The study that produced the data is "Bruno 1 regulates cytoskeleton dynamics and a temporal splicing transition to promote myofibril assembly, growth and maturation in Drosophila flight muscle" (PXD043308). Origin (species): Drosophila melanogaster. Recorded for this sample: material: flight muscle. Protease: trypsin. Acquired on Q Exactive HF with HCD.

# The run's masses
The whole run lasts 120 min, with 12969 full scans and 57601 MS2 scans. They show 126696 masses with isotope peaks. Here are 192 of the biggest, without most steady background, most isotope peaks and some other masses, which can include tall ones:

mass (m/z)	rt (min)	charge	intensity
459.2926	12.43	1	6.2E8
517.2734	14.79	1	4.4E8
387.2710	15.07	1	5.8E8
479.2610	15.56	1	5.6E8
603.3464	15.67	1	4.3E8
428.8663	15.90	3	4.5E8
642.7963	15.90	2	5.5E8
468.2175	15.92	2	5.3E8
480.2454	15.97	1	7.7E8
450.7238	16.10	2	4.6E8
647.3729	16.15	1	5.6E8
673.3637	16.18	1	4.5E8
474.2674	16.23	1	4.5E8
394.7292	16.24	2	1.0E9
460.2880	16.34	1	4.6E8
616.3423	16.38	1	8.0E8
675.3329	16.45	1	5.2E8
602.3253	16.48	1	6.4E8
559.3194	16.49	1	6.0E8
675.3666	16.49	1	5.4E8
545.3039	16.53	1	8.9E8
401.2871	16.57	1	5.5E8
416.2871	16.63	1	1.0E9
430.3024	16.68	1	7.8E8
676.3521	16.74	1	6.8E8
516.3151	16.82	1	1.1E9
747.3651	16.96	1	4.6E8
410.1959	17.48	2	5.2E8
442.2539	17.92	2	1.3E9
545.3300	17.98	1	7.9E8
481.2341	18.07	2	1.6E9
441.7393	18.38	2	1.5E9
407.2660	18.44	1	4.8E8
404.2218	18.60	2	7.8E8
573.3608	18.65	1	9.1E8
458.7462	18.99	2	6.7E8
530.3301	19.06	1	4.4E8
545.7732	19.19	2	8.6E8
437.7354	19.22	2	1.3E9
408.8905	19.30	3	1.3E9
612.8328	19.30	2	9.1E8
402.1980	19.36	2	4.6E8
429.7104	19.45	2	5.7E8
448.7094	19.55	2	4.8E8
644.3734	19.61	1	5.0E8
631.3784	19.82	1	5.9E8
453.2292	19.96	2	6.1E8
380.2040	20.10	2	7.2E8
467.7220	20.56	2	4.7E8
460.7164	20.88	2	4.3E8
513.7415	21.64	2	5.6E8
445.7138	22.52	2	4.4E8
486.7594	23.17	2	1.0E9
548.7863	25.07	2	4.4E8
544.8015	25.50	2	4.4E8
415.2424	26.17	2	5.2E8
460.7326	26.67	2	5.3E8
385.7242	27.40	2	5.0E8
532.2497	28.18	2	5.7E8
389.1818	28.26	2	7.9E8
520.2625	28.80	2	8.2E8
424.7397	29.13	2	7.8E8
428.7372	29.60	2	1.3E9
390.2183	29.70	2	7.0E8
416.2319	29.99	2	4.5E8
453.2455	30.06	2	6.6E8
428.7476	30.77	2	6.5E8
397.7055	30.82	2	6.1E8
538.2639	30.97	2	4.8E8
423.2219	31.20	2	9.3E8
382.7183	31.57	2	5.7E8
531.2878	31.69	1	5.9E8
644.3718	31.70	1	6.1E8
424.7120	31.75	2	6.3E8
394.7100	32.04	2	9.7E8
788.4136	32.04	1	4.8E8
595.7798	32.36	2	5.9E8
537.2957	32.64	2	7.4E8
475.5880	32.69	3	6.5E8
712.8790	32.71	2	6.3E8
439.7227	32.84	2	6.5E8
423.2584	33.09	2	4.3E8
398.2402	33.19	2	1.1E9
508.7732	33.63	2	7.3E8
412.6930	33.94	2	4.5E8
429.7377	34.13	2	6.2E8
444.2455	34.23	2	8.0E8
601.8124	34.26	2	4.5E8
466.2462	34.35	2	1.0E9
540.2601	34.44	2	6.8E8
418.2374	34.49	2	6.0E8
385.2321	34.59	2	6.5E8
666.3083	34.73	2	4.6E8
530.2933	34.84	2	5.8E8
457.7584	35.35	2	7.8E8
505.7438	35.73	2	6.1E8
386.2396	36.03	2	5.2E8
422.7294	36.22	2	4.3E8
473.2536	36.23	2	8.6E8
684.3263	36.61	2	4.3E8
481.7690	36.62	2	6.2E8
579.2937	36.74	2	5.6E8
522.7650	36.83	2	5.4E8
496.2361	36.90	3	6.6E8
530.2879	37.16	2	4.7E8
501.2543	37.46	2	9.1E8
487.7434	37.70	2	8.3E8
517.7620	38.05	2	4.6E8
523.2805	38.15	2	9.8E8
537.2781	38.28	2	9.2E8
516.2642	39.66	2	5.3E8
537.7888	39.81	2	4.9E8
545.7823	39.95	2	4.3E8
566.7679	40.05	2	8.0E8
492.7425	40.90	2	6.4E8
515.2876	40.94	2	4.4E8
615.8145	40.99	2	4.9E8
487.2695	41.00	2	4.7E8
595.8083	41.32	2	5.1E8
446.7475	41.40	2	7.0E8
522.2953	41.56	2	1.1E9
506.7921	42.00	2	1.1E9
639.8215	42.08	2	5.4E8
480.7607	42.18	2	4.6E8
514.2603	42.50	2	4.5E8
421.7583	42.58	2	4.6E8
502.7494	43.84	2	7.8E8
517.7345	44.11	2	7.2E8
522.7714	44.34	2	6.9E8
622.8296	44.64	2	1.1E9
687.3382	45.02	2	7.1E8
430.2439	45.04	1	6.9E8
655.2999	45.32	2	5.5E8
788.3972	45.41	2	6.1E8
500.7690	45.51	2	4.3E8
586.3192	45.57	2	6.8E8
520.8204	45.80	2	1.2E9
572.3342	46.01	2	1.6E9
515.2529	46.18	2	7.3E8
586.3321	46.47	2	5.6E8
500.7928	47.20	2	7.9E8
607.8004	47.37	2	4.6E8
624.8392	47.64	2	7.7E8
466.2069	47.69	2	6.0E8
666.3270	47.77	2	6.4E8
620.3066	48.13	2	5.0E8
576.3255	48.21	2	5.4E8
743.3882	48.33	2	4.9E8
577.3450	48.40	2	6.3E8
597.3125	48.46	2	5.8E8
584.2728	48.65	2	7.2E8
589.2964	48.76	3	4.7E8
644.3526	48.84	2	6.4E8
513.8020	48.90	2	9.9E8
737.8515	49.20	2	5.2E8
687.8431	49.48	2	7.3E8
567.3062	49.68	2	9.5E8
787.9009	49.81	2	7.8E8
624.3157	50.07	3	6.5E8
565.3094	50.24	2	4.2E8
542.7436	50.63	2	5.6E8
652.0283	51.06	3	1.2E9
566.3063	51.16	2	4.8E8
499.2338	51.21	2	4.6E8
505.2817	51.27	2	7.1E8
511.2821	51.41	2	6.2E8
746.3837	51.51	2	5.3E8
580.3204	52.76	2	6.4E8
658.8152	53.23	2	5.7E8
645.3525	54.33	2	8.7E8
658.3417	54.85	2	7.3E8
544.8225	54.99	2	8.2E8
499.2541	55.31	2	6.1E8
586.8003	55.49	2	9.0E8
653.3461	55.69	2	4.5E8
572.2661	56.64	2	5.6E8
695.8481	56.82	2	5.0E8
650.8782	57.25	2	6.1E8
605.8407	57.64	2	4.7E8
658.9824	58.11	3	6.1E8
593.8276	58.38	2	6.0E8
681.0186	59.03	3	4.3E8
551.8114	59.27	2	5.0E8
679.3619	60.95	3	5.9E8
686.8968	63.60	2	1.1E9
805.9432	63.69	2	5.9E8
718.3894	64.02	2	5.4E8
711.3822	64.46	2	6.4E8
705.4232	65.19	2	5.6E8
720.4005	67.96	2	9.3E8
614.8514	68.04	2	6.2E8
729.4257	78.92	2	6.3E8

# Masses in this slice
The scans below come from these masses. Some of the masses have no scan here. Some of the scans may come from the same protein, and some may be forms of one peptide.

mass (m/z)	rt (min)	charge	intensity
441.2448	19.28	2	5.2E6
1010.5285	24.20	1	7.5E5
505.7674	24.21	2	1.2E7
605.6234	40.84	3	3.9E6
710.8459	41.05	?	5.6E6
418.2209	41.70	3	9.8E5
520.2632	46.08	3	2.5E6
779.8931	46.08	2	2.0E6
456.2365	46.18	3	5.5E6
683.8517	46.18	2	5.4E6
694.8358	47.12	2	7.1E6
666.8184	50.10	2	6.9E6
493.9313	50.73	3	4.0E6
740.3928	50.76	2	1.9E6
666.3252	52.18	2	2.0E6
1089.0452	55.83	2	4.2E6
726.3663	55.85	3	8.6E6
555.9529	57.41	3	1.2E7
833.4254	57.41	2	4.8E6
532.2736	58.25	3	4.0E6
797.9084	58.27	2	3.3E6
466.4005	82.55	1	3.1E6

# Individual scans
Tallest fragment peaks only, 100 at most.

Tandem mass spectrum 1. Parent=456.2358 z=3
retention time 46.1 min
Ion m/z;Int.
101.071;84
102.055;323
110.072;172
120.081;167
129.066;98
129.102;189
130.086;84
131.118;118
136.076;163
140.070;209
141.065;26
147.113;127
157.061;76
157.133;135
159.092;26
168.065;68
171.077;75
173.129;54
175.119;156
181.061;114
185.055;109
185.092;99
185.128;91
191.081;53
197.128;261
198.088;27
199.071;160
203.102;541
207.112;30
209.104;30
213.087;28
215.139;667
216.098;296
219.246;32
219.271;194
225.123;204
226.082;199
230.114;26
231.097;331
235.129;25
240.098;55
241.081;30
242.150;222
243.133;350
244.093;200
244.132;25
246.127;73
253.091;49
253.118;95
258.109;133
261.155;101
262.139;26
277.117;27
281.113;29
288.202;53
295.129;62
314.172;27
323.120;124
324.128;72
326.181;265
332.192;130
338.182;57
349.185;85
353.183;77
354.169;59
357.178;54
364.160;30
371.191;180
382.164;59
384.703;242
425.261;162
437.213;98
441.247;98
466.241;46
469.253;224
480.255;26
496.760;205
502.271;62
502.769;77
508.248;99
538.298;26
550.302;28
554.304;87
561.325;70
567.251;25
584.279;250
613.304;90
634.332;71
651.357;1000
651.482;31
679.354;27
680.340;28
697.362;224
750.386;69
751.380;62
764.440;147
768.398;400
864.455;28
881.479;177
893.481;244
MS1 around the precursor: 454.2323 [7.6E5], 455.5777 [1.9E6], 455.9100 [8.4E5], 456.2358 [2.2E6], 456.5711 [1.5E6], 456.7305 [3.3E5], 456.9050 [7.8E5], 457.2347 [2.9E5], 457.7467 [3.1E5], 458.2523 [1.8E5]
First choice: NELEIALDHANK
Reliability: 0.99
Source protein: Myosin heavy chain, muscle (Mhc, P05661)
Matched peaks:
imm E 102.055
imm H 110.072
y1-H2O 129.102
y1-NH3 130.086
y1 147.113
a2 216.098
b2-H2O 226.082
y4^2 235.129
b2 244.093
y2-NH3 244.132
y2 261.155
internal EIA 314.172
internal DHA 324.128
y3 332.192
y6^2 349.185
b3 357.178
y7^2 384.703
internal ALDH 437.213
y8^2 441.247
y4 469.253
y9-H2O^2 496.760
y5-NH3 567.251
y5 584.279
y6-H2O 679.354
y6-NH3 680.340
y6 697.362
y7-H2O 750.386
y7 768.398
y8-NH3 864.455
y8 881.479

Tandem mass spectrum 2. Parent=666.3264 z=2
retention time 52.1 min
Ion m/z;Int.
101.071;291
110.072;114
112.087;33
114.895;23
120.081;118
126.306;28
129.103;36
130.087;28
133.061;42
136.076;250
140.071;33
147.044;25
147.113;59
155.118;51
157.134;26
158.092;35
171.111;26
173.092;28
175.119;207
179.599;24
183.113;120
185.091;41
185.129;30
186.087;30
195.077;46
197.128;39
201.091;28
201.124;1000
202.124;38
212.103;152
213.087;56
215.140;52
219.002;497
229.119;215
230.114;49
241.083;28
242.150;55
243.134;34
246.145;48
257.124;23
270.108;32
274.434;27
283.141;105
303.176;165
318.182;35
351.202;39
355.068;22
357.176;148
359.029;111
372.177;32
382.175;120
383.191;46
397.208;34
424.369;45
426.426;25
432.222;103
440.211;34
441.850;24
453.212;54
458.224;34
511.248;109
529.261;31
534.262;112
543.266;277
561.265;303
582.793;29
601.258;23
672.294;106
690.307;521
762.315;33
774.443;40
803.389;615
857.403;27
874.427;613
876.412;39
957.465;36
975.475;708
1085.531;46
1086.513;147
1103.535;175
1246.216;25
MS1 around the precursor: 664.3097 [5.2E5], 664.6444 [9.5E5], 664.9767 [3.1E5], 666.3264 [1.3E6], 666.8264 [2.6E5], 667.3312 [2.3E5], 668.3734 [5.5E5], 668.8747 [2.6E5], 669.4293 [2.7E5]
First choice: DIQTALEEEQR
Reliability: 0.99
Source protein: Myosin heavy chain, muscle (Mhc, P05661)
Matched peaks:
imm Q 101.071
imm R-NH3 112.087
internal AL-CO 157.134
y1-NH3 158.092
internal TA 173.092
y1 175.119
internal AL 185.129
a2 201.124
internal QT-H2O 212.103
internal LE-CO 215.140
b2 229.119
internal QT 230.114
internal IQ 242.150
internal LE 243.134
y2 303.176
b3 357.176
internal LEE 372.177
y3 432.222
b4-H2O 440.211
b4 458.224
b5-H2O 511.248
b5 529.261
y9-H2O^2 543.266
y4 561.265
y5-H2O 672.294
y5 690.307
y6 803.389
y7-NH3 857.403
y7 874.427
y8-H2O 957.465
y8 975.475
y9-H2O 1085.531
y9-NH3 1086.513
y9 1103.535

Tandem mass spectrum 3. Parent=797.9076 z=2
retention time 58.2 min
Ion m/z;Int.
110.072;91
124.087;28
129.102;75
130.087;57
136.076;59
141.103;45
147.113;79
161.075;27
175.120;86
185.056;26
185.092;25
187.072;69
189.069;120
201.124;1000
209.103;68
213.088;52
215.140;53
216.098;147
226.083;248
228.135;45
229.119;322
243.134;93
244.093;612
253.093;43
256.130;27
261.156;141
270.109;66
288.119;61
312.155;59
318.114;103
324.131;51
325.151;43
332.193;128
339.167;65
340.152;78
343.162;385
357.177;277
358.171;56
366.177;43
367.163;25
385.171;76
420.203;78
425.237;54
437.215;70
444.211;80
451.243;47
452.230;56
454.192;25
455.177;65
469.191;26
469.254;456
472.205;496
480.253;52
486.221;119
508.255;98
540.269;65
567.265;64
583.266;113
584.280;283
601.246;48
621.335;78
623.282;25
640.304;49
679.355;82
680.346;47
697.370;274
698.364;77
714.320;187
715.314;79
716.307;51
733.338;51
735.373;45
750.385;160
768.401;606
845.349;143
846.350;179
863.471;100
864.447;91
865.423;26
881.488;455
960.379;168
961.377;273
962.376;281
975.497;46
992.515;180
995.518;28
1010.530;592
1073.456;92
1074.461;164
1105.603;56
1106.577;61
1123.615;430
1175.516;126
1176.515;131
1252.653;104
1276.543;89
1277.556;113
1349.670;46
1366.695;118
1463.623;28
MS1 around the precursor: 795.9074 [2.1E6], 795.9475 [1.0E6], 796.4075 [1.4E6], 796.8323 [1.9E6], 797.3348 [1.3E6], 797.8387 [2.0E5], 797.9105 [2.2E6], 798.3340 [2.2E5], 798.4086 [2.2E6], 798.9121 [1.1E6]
Relative to scan 1, this peptide measures about 228.12 Da heavier. Recurring here: that scan's y1, y2, y3, y4, y5, y6, y7 and y8. Shifted by that mass: scan 1's b2 to 472.205 (b4 here).
First choice: DINELEIALDHANK
Reliability: 0.99
Source protein: Myosin heavy chain, muscle (Mhc, P05661)
Matched peaks:
imm H 110.072
y1-H2O 129.102
y1-NH3 130.087
y1 147.113
a2 201.124
internal HA 209.103
internal EL-CO 215.140
internal NE-CO 216.098
internal NE-H2O 226.083
internal IN 228.135
b2 229.119
internal EL 243.134
internal NE 244.093
internal DH 253.093
y2 261.156
internal DHA 324.131
b3-H2O 325.151
y3 332.193
internal INE-H2O 339.167
b3 343.162
internal INE 357.177
internal LDH 366.177
internal ALDH 437.215
a4 444.211
y4-H2O 451.243
y4-NH3 452.230
b4-H2O 454.192
b4-NH3 455.177
y4 469.254
b4 472.205
internal NELE 486.221
y5 584.280
y6-H2O 679.355
y6 697.370
y7-H2O 750.385
y7 768.401
y8-H2O 863.471
y8 881.488
y9-H2O 992.515
y9 1010.530
y10-H2O 1105.603
y10-NH3 1106.577
y10 1123.615
y11 1252.653
y12-NH3 1349.670
y12 1366.695

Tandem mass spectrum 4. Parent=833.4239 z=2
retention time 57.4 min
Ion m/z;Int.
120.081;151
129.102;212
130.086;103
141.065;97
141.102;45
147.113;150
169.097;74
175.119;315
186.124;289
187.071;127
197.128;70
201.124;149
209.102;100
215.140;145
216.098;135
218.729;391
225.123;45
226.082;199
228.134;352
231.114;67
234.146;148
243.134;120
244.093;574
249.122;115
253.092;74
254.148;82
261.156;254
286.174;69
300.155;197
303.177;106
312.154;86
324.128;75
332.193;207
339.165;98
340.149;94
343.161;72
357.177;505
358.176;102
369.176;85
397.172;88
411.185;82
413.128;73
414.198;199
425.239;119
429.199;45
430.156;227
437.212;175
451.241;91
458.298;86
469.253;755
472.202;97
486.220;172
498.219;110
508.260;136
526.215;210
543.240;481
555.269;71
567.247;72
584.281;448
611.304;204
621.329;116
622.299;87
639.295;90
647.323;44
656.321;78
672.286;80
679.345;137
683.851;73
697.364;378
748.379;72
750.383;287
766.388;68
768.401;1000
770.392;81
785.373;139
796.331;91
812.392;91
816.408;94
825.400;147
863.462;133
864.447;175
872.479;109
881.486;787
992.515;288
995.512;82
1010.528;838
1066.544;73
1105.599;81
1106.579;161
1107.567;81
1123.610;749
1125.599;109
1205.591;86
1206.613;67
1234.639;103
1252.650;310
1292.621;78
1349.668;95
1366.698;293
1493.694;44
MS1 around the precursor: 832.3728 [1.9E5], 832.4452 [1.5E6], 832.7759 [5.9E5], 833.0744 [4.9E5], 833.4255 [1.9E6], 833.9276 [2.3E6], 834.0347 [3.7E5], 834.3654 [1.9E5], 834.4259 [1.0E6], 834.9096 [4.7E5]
Compared with scan 3, this peptide measures about 71.03 Da heavier. The peaks in common include that scan's y5, y6, y7, y8, y9, y10, y11 and y12. Shifted by that mass: that scan's b2 to 300.155 (b3 here), b3 to 414.198 (b4 here), b4 to 543.240 (b5 here).
First choice: ADINELEIALDHANK
Reliability: 0.99
Source protein: Myosin heavy chain, muscle (Mhc, P05661)
Matched peaks:
y1-H2O 129.102
y1-NH3 130.086
y1 147.113
b2 187.071
internal HA 209.102
internal EL-CO 215.140
internal NE-CO 216.098
internal EL-H2O 225.123
internal NE-H2O 226.082
internal IN 228.134
internal EL 243.134
internal NE 244.093
internal DH 253.092
y2 261.156
b3 300.155
internal DHA 324.128
y3 332.193
internal INE-H2O 339.165
internal DIN 343.161
internal INE 357.177
b4-NH3 397.172
b4 414.198
internal ALDH 437.212
y4-H2O 451.241
y4 469.253
internal DINE 472.202
internal NELE 486.220
b5-NH3 526.215
b5 543.240
y5-NH3 567.247
y5 584.281
b6-NH3 639.295
b6 656.321
y12^2 683.851
y6 697.364
y7-H2O 750.383
y7 768.401
b7 785.373
y8 881.486
y9-H2O 992.515
y9 1010.528
y10-H2O 1105.599
y10-NH3 1106.579
y10 1123.610
y11-H2O 1234.639
y11 1252.650
y12-NH3 1349.668
y12 1366.698

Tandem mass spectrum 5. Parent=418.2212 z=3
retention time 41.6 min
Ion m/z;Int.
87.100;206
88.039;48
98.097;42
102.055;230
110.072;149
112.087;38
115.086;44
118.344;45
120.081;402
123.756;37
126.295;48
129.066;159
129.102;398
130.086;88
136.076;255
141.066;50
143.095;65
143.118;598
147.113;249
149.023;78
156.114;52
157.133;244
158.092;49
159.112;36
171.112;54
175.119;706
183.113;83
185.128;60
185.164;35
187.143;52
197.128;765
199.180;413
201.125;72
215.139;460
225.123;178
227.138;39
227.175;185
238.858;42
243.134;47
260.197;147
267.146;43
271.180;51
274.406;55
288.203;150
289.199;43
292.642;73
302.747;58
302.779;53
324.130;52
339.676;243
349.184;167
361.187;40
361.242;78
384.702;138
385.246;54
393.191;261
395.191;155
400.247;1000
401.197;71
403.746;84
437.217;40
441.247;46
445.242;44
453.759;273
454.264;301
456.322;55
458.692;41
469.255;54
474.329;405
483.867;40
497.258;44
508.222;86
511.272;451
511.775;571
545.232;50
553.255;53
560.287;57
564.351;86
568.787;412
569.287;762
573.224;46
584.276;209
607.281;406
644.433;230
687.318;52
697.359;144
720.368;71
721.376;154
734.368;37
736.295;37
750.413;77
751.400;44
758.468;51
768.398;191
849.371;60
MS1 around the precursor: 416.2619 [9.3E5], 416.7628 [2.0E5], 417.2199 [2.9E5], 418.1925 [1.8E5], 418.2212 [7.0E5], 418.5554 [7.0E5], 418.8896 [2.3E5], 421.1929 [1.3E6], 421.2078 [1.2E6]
Against scan 1, the neutral mass is about 114.04 Da lighter. Recurring here: scan 1's y1, y4, y5, y6, y6^2, y7, y7^2 and y8^2. Moved by the same mass: scan 1's b3 to 243.134 (b2 here).
First choice: ELEIALDHANK
Reliability: 0.90
Source protein: Myosin heavy chain, muscle (Mhc, P05661)
Matched peaks:
imm D 88.039
a1 102.055
imm H 110.072
y1-H2O 129.102
y1-NH3 130.086
y1 147.113
a2 215.139
b2-H2O 225.123
b2 243.134
y5^2 292.642
y6^2 349.184
y7^2 384.702
y8^2 441.247
y4 469.255
y9-NH3^2 497.258
y5 584.276
y6 697.359
y7 768.398

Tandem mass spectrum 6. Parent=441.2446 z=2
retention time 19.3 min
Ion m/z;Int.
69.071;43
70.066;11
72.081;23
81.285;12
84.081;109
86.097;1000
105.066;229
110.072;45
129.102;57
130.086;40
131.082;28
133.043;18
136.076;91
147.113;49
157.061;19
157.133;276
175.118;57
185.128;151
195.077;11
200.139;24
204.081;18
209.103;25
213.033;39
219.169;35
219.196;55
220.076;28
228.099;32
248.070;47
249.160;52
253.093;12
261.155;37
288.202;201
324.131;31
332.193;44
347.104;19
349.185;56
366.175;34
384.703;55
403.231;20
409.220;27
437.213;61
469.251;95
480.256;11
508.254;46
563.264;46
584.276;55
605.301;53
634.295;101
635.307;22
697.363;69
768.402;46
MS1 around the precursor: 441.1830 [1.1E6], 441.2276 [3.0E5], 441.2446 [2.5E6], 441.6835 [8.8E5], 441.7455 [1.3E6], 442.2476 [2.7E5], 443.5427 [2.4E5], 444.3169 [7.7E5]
Against scan 5, this peptide measures about 371.17 Da lighter. Shared peaks include scan 5's y1, y4, y5, y6, y6^2, y7 and y7^2.
First choice: IALDHANK
Reliability: 0.99
Source protein: Myosin heavy chain, muscle (Mhc, P05661)
Matched peaks:
imm K-NH3 84.081
imm L/I 86.097
imm H 110.072
y1-H2O 129.102
y1-NH3 130.086
y1 147.113
a2 157.133
b2 185.128
internal HA 209.103
internal DH 253.093
y2 261.155
internal DHA 324.131
y3 332.193
y6^2 349.185
internal LDH 366.175
y7^2 384.703
internal ALDH 437.213
y4 469.251
y5 584.276
y6 697.363
y7 768.402

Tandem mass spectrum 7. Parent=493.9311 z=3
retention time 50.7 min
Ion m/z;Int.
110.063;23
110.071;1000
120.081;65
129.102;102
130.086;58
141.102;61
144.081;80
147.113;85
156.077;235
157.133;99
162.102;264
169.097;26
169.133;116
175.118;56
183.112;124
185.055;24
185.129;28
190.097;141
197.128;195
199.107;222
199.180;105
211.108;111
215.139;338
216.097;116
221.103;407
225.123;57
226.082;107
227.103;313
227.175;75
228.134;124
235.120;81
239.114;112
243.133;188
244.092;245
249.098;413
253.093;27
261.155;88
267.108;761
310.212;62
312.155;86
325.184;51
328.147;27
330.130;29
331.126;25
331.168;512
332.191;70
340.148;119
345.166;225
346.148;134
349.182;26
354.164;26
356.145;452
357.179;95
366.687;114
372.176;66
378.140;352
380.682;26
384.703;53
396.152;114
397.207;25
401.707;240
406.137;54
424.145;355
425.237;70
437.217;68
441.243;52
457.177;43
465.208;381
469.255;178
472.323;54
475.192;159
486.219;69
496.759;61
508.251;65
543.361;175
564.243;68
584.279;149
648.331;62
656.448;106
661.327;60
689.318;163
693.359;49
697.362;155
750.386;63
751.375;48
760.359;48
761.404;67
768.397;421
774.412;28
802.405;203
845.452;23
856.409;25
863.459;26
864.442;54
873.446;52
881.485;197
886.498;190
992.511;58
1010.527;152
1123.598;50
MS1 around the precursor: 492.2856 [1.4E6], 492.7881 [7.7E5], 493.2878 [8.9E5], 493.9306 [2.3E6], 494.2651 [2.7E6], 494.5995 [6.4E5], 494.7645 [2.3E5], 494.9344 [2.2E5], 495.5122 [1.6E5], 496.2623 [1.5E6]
Against scan 1, this peptide measures about 113.09 Da heavier. Recurring here: scan 1's y4, y5, y6, y6^2, y7, y7^2, y8 and y8^2. Moved by the same mass: that scan's b2 to 357.179 (b3 here).
First choice: INELEIALDHANK
Reliability: 0.99
Source protein: Myosin heavy chain, muscle (Mhc, P05661)
Matched peaks:
imm H 110.071
y1-H2O 129.102
y1-NH3 130.086
y1 147.113
b2-NH3 211.108
b2 228.134
y2 261.155
y3 332.191
b3-NH3 340.148
y6^2 349.182
internal ELE-H2O 354.164
b3 357.179
internal ELE 372.176
y7^2 384.703
y8^2 441.243
y4 469.255
internal NELE 486.219
y9-H2O^2 496.759
y5 584.279
y6 697.362
y7-H2O 750.386
y7-NH3 751.375
y7 768.397
y8-H2O 863.459
y8-NH3 864.442
y8 881.485
y9-H2O 992.511
y9 1010.527
y10 1123.598

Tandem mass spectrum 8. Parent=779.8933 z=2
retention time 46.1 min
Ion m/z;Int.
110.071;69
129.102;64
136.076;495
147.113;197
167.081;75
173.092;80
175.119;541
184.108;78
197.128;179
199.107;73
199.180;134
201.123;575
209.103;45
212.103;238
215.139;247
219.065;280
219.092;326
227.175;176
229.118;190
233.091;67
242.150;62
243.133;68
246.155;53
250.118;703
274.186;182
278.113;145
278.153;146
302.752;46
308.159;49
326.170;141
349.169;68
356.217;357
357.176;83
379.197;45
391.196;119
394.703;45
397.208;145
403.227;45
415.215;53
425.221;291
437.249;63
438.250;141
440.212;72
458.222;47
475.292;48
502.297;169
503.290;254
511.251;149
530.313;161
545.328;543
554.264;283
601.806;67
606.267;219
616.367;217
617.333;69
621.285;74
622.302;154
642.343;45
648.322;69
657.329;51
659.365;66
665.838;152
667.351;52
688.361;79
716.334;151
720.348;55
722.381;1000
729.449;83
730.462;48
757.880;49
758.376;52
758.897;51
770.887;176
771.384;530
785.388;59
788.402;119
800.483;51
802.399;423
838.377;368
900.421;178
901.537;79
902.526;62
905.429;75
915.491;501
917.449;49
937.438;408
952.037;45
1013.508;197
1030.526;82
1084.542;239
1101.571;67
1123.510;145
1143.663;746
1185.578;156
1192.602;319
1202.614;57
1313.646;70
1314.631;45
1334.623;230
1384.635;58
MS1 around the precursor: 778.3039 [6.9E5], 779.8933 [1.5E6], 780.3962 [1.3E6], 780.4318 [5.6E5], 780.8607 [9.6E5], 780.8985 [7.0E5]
Compared with scan 2, this peptide measures about 227.13 Da heavier. Recurring here: scan 2's b2, b3, b4 and y1. Moved by the same mass: that scan's y2 to 530.313 (y4 here), y3 to 659.365 (y5 here), y4 to 788.402 (y6 here), y5 to 917.449 (y7 here), y6 to 1030.526 (y8 here).
First choice: DIQTALEEEQRAR
Reliability: 0.99
Source protein: Myosin heavy chain, muscle (Mhc, P05661)
Matched peaks:
y1 175.119
a2 201.123
b2 229.118
y2 246.155
b3 357.176
y6^2 394.703
internal TALE 415.215
b4-H2O 440.212
b4 458.222
b5-H2O 511.251
y4 530.313
y10^2 601.806
b6 642.343
b11-H2O^2 648.322
b11^2 657.329
y5 659.365
y11^2 665.838
y12^2 722.381
precursor-H2O^2 770.887
b7 771.384
y6 788.402
b8 900.421
y7 917.449
y8-NH3 1013.508
y8 1030.526
y9-NH3 1084.542
y9 1101.571
y10-NH3 1185.578
y10 1202.614
b11 1313.646
Looks chimeric with: EPPNWVTDSSVSDK, 2+, precursor 780.86. Ions: y1 147.113, y3 349.169, y6 622.302, y8 838.377, y12 1334.623

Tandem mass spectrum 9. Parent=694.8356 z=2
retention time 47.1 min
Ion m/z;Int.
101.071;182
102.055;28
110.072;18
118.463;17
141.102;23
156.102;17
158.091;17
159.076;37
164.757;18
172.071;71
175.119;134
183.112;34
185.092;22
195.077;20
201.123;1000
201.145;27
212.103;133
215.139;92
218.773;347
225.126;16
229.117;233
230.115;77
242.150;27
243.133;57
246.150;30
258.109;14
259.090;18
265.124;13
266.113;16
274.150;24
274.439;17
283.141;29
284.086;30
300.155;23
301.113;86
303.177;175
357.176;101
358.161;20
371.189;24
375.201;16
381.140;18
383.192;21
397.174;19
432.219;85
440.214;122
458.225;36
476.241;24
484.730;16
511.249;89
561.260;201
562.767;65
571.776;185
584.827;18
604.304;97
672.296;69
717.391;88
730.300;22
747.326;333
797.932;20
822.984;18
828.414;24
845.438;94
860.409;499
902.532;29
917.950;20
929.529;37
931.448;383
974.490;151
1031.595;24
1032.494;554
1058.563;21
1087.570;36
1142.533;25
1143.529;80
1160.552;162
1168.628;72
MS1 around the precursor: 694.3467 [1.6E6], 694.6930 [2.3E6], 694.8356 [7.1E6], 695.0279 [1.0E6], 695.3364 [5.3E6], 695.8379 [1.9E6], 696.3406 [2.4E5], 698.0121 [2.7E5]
Relative to scan 2, this peptide measures about 57.02 Da heavier. Recurring here: that scan's b2, b3, b4, y1, y2, y3 and y4. Shifted by that mass: scan 2's y5 to 747.326, y6 to 860.409, y7 to 931.448, y8 to 1032.494, y9 to 1160.552.
First choice: DIQTALE(+57.02)EEQR
Reliability: 0.90
Source protein: Myosin heavy chain, muscle (Mhc, P05661)
Matched peaks:
imm Q 101.071
imm E 102.055
y1-NH3 158.091
y1 175.119
a2 201.123
internal QT-H2O 212.103
b2 229.117
internal QT 230.115
internal IQ 242.150
internal EQ 258.109
internal EE 259.090
internal LE(+57.02) 300.155
y2 303.177
b3 357.176
internal ALE(+57.02) 371.189
y3 432.219
b4-H2O 440.214
b4 458.225
b5-H2O 511.249
y4 561.260
y9-H2O^2 571.776
y5-NH3 730.300
y5 747.326
b7 828.414
y6 860.409
y7 931.448
y8 1032.494
y9-H2O 1142.533
y9-NH3 1143.529
y9 1160.552

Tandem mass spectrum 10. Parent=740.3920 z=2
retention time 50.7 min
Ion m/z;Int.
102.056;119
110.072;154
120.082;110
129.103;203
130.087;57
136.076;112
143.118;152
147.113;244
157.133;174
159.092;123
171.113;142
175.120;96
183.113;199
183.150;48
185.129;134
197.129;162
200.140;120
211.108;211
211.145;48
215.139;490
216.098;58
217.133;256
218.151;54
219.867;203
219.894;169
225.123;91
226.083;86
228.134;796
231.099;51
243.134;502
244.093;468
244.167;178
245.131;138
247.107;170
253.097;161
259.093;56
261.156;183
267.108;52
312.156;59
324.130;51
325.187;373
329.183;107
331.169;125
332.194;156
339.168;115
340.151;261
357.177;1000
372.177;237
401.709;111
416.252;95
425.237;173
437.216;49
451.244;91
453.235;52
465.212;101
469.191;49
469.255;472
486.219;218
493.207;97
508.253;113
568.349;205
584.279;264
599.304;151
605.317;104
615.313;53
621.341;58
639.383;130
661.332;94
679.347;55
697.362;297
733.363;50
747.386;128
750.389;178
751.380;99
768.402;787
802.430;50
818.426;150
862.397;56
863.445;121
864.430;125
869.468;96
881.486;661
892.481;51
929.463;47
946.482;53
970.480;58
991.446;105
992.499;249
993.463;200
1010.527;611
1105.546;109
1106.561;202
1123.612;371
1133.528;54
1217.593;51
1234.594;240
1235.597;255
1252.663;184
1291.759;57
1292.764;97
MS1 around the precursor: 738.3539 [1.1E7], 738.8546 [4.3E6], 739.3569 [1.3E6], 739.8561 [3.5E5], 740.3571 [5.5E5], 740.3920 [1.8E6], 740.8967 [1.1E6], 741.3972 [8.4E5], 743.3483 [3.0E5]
The same neutral mass as scan 7, in a different charge state and at about the same time. The peaks in common include scan 7's y3, y4, y5, y6, y7, y8, y9 and y10.
First choice: INELEIALDHANK
Reliability: 0.99
Source protein: Myosin heavy chain, muscle (Mhc, P05661)
Matched peaks:
imm E 102.056
imm H 110.072
y1-H2O 129.103
y1-NH3 130.087
y1 147.113
internal IA-CO 157.133
internal IA 185.129
a2 200.140
b2-NH3 211.108
internal EL-CO 215.139
internal NE-CO 216.098
internal EL-H2O 225.123
internal NE-H2O 226.083
b2 228.134
internal EL 243.134
internal NE 244.093
y2 261.156
internal DHA 324.130
a3 329.183
y3 332.194
b3-H2O 339.168
b3-NH3 340.151
b3 357.177
internal ELE 372.177
internal ALDH 437.216
y4-H2O 451.244
b4-NH3 453.235
y4 469.255
internal NELE 486.219
y5 584.279
b5 599.304
y6-H2O 679.347
y6 697.362
y7-H2O 750.389
y7-NH3 751.380
y7 768.402
y8 881.486
y9 1010.527
y10 1123.612
y11 1252.663

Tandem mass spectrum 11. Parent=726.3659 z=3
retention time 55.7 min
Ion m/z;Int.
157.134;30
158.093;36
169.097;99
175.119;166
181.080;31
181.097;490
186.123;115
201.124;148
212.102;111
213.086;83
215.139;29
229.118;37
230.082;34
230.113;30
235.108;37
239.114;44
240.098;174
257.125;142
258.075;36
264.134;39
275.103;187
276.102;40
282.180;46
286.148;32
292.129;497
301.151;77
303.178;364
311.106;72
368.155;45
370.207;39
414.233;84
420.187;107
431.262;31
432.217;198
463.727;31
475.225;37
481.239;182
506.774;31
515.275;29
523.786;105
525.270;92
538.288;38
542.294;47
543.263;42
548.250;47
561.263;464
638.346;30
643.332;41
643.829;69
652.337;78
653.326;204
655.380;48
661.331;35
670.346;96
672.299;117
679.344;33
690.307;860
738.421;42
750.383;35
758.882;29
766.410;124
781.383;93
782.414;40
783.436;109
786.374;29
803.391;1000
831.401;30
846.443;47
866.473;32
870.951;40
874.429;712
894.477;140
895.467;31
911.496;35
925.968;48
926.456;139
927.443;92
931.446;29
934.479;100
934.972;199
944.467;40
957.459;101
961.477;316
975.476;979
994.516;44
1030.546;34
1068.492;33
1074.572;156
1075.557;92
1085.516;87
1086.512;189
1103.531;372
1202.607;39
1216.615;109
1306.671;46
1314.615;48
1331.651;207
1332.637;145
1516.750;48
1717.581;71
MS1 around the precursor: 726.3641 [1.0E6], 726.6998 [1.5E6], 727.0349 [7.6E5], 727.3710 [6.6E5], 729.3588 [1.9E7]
Relative to scan 9, this peptide measures about 788.42 Da heavier. The peaks in common include scan 9's y1, y2, y3 and y4.
First choice: YQQQLK(+57.02)DIQTALEEEQR
Reliability: 0.90
Source protein: Myosin heavy chain, muscle (Mhc, P05661)
Matched peaks:
y1-NH3 158.093
y1 175.119
internal DI-CO 201.124
internal QT-H2O 212.102
internal DI 229.118
internal QT 230.113
internal QQ 257.125
a2 264.134
b2-NH3 275.103
y2-NH3 286.148
b2 292.129
internal K(+57.02)D 301.151
y2 303.178
internal QQL 370.207
internal LK(+57.02)D 414.233
b3 420.187
y3 432.217
b7^2 481.239
internal QLK(+57.02)D 542.294
b4 548.250
y4 561.263
b10-NH3^2 643.829
b10^2 652.337
b5 661.331
y5-H2O 672.299
b11-NH3^2 679.344
y5 690.307
y12-NH3^2 750.383
y12^2 758.882
y6-NH3 786.374
y6 803.391
b6 846.443
y14-NH3^2 870.951
y7 874.429
y15-H2O^2 934.479
y15-NH3^2 934.972
y8-H2O 957.459
b7 961.477
y8 975.476
b8 1074.572
y9-H2O 1085.516
y9-NH3 1086.512
y9 1103.531
b9 1202.607
y10 1216.615
y11-NH3 1314.615
y11 1331.651
y12 1516.750

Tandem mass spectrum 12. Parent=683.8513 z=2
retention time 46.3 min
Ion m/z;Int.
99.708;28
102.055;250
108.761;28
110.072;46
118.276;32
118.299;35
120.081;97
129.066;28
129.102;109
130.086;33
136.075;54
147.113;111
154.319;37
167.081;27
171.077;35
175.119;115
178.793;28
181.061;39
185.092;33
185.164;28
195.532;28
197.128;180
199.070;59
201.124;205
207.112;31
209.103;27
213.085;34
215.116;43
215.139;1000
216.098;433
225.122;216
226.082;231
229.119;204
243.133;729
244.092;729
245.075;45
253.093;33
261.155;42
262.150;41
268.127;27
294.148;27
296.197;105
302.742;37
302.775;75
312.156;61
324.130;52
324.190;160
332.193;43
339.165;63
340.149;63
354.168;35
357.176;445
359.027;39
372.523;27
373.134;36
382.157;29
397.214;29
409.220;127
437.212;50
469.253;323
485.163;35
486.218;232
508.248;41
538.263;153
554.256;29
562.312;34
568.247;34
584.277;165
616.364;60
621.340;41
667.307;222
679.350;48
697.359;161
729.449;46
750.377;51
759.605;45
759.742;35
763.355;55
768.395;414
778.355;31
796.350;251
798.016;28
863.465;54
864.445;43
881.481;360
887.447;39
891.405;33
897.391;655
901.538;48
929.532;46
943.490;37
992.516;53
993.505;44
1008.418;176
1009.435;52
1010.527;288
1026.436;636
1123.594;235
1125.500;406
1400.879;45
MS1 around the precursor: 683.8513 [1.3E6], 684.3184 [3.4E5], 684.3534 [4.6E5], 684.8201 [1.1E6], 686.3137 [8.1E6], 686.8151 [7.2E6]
The same neutral mass as scan 1, in a different charge state and at about the same time. Recurring here: scan 1's y1, y2, y3, y4, y5, y6, y7 and y8.
First choice: NELEIALDHANK
Reliability: 0.99
Source protein: Myosin heavy chain, muscle (Mhc, P05661)
Matched peaks:
imm E 102.055
imm H 110.072
y1-H2O 129.102
y1-NH3 130.086
y1 147.113
a2 216.098
b2-H2O 226.082
b2 244.092
y2 261.155
internal DHA 324.130
y3 332.193
b3-H2O 339.165
b3-NH3 340.149
b3 357.176
internal ALDH 437.212
y4 469.253
b4 486.218
y10^2 562.312
y5 584.277
y6-H2O 679.350
y6 697.359
y7 768.395
y8-H2O 863.465
y8-NH3 864.445
y8 881.481
y9-H2O 992.516
y9-NH3 993.505
y9 1010.527
y10 1123.594

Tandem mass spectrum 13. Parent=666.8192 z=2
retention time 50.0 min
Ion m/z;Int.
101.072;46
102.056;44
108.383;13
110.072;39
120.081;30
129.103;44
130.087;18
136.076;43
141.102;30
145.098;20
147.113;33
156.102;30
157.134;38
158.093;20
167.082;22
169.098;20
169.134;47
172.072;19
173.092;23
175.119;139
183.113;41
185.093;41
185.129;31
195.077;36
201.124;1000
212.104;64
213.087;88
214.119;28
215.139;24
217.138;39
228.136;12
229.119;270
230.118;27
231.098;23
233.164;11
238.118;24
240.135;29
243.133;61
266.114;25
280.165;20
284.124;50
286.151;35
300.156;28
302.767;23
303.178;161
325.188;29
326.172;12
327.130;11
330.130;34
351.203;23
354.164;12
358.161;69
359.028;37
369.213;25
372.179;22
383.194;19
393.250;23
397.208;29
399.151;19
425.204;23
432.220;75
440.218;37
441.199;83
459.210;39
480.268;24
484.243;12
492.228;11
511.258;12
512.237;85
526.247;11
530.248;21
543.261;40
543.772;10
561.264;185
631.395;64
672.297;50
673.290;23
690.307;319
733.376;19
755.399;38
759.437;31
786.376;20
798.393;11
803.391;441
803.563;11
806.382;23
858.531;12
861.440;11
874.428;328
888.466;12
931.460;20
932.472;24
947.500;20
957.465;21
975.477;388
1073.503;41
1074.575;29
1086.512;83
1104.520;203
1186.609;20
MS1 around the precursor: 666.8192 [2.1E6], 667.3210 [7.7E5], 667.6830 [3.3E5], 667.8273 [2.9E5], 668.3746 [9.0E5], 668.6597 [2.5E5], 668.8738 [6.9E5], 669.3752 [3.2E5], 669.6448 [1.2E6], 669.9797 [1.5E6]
Compared with scan 2, the neutral mass is about 0.99 Da heavier. The peaks in common include scan 2's y1, y2, y3, y4, y5, y6, y7 and y8. Shifted by that mass: scan 2's b3 to 358.161, b4 to 459.210, b5 to 530.248, y9 to 1104.520.
First choice: DIQ(+0.98)TALEEEQR
Reliability: 0.99
Source protein: Myosin heavy chain, muscle (Mhc, P05661)
Matched peaks:
imm Q 101.072
imm E 102.056
internal TA-CO 145.098
internal AL-CO 157.134
y1-NH3 158.093
internal TA 173.092
y1 175.119
internal AL 185.129
a2 201.124
internal Q(+0.98)T-H2O 213.087
internal IQ(+0.98)-CO 215.139
b2 229.119
internal Q(+0.98)T 231.098
internal IQ(+0.98) 243.133
y2-NH3 286.151
y2 303.178
internal LEE-H2O 354.164
b3 358.161
internal LEE 372.179
y3 432.220
b4-H2O 441.199
b4 459.210
b5-H2O 512.237
b5 530.248
y4 561.264
y5-H2O 672.297
y5 690.307
y6 803.391
y7 874.428
y8-H2O 957.465
y8 975.477
y9-H2O 1086.512
y9 1104.520

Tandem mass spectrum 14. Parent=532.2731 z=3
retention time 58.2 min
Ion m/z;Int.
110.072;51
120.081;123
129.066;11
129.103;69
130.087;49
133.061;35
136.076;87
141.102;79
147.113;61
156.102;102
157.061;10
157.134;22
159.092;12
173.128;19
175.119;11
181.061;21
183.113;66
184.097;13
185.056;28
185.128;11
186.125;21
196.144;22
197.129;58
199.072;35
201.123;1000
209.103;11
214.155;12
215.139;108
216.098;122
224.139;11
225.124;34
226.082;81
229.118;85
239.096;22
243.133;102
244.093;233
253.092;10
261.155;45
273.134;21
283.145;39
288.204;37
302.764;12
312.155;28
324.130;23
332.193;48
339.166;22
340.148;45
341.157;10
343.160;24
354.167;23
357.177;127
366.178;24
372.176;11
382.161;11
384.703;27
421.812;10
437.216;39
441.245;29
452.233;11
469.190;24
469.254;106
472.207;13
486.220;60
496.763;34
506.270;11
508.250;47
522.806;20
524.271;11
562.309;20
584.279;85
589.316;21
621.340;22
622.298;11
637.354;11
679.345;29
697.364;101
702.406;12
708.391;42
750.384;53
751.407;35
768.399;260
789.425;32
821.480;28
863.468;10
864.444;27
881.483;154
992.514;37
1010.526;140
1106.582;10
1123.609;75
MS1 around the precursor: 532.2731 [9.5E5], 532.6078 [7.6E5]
Same neutral mass as scan 3, at another charge and at about the same time. Recurring here: scan 3's y3, y4, y5, y6, y7, y8, y9 and y10.
First choice: DINELEIALDHANK
Reliability: 0.99
Source protein: Myosin heavy chain, muscle (Mhc, P05661)
Matched peaks:
imm H 110.072
y1-H2O 129.103
y1-NH3 130.087
y1 147.113
internal IA-CO 157.134
internal IA 185.128
a2 201.123
internal HA 209.103
internal EL-CO 215.139
internal NE-CO 216.098
internal EL-H2O 225.124
internal NE-H2O 226.082
b2 229.118
internal EL 243.133
internal NE 244.093
internal DH 253.092
y2 261.155
internal DHA 324.130
y3 332.193
internal INE-H2O 339.166
b3 343.160
internal ELE-H2O 354.167
internal INE 357.177
internal LDH 366.178
internal ELE 372.176
y7^2 384.703
internal ALDH 437.216
y8^2 441.245
y4 469.254
b4 472.207
internal NELE 486.220
y9-H2O^2 496.763
y10^2 562.309
y5 584.279
y6 697.364
y7-H2O 750.384
y7 768.399
y8-H2O 863.468
y8 881.483
y9-H2O 992.514
y9 1010.526
y10-NH3 1106.582
y10 1123.609

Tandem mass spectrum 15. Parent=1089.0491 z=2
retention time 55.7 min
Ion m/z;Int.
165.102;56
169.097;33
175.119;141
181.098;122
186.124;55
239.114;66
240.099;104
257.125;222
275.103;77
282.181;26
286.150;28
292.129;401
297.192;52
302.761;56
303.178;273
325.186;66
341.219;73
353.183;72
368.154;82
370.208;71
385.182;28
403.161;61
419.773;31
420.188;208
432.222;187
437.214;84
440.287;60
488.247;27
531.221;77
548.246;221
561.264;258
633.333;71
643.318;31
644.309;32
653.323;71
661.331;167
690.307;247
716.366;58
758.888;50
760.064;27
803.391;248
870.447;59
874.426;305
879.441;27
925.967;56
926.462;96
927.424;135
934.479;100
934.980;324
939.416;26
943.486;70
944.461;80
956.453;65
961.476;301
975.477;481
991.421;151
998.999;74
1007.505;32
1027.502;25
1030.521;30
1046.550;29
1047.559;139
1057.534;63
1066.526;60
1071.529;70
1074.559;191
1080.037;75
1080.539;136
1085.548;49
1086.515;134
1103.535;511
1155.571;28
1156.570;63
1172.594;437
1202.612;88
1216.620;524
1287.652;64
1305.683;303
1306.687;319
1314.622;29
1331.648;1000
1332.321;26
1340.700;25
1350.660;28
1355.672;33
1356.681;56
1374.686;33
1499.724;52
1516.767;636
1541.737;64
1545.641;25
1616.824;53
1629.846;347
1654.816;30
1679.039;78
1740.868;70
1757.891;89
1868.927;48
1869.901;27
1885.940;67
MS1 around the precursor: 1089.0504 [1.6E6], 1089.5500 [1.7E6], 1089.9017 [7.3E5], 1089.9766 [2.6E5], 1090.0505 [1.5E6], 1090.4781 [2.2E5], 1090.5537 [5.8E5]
Same neutral mass as scan 11, in a different charge state and at about the same time. Shared peaks include scan 11's y6, y7, y8, y9, y10, y11, y12 and y12^2.
First choice: YQQQLK(+57.02)DIQTALEEEQR
Reliability: 0.90
Source protein: Myosin heavy chain, muscle (Mhc, P05661)
Matched peaks:
y1 175.119
internal QQ 257.125
b2-NH3 275.103
y2-NH3 286.150
b2 292.129
y2 303.178
internal QQL 370.208
internal QQQ 385.182
b3-NH3 403.161
b3 420.188
y3 432.222
y8^2 488.247
b4-NH3 531.221
b4 548.246
y4 561.264
a5 633.333
b5-H2O 643.318
b5-NH3 644.309
b5 661.331
y5 690.307
y12^2 758.888
y6 803.391
y14-H2O^2 870.447
y7 874.426
y15-H2O^2 934.479
y15-NH3^2 934.980
y15^2 943.486
b7 961.476
y8 975.477
y16-NH3^2 998.999
y16^2 1007.505
b8-NH3 1057.534
b8 1074.559
precursor-H2O^2 1080.037
precursor-NH3^2 1080.539
y9-NH3 1086.515
y9 1103.535
b9 1202.612
y10 1216.620
y11-NH3 1314.622
y11 1331.648
b11-H2O 1356.681
y12-NH3 1499.724
y12 1516.767
b13 1616.824
y13 1629.846
y14-NH3 1740.868
y14 1757.891
y15-NH3 1868.927

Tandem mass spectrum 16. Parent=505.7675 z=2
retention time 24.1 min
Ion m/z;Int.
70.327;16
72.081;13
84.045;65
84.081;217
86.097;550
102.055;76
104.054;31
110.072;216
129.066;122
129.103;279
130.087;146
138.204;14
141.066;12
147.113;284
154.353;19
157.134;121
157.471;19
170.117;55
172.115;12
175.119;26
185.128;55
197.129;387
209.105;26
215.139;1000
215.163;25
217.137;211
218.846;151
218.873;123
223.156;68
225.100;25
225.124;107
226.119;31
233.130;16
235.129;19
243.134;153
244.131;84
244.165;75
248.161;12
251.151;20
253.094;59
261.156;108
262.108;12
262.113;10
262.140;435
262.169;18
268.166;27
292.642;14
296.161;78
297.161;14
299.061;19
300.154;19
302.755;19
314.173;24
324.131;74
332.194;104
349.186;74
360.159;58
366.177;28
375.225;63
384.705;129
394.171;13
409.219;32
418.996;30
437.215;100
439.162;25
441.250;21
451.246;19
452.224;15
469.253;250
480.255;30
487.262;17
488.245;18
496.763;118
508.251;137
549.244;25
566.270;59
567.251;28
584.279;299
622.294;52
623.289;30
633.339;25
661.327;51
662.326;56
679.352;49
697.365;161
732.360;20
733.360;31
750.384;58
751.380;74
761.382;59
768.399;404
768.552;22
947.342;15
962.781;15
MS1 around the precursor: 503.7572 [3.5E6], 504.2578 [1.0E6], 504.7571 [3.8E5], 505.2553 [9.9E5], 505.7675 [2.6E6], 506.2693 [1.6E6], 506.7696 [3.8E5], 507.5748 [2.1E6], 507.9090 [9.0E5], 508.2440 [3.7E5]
Relative to scan 6, this peptide measures about 129.05 Da heavier. Shared peaks include that scan's y2, y3, y4, y5, y6, y6^2, y7 and y7^2. Moved by the same mass: scan 6's b2 to 314.173 (b3 here).
First choice: EIALDHANK
Reliability: 0.99
Source protein: Myosin heavy chain, muscle (Mhc, P05661)
Matched peaks:
imm E-H2O 84.045
imm K-NH3 84.081
imm L/I 86.097
a1 102.055
imm H 110.072
y1-H2O 129.103
y1-NH3 130.087
y1 147.113
internal IA-CO 157.134
internal IA 185.128
internal HA 209.105
a2 215.139
internal DH-CO 225.100
b2-H2O 225.124
y4^2 235.129
b2 243.134
y2-NH3 244.131
internal DH 253.094
y2 261.156
y5^2 292.642
b3-H2O 296.161
internal ALD 300.154
b3 314.173
internal DHA 324.131
y3 332.194
y6^2 349.186
internal LDH 366.177
y7^2 384.705
internal ALDH 437.215
y8^2 441.250
y4-NH3 452.224
y4 469.253
precursor-H2O^2 496.763
y5-H2O 566.270
y5-NH3 567.251
y5 584.279
b6-H2O 661.327
b6 679.352
y6 697.365
b7-H2O 732.360
b7 750.384
y7-NH3 751.380
y7 768.399

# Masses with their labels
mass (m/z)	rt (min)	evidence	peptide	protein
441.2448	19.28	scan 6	IALDHANK	Mhc
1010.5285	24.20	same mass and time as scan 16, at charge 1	EIALDHANK	Mhc
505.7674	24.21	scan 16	EIALDHANK	Mhc
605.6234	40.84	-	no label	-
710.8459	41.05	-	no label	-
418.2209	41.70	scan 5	ELEIALDHANK	Mhc
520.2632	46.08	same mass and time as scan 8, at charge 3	DIQTALEEEQRAR	Mhc
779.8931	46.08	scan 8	DIQTALEEEQRAR	Mhc
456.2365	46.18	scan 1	NELEIALDHANK	Mhc
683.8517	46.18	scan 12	NELEIALDHANK	Mhc
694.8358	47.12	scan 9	DIQTALE(+57.02)EEQR	Mhc
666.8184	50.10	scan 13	DIQ(+0.98)TALEEEQR	Mhc
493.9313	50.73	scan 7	INELEIALDHANK	Mhc
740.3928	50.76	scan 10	INELEIALDHANK	Mhc
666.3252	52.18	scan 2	DIQTALEEEQR	Mhc
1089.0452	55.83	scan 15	YQQQLK(+57.02)DIQTALEEEQR	Mhc
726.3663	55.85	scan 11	YQQQLK(+57.02)DIQTALEEEQR	Mhc
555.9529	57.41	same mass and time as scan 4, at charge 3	ADINELEIALDHANK	Mhc
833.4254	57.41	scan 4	ADINELEIALDHANK	Mhc
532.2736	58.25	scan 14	DINELEIALDHANK	Mhc
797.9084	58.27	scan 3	DINELEIALDHANK	Mhc
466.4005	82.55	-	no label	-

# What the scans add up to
- Scans 1, 2, 3, 4, 5, 6, 7, 8, 9, 10, 11, 12, 13, 14, 15 and 16: 10 peptides of Myosin heavy chain, muscle (Mhc, P05661). These scans cover residues 1619-1633 and 1645-1663 of its 1962 residues.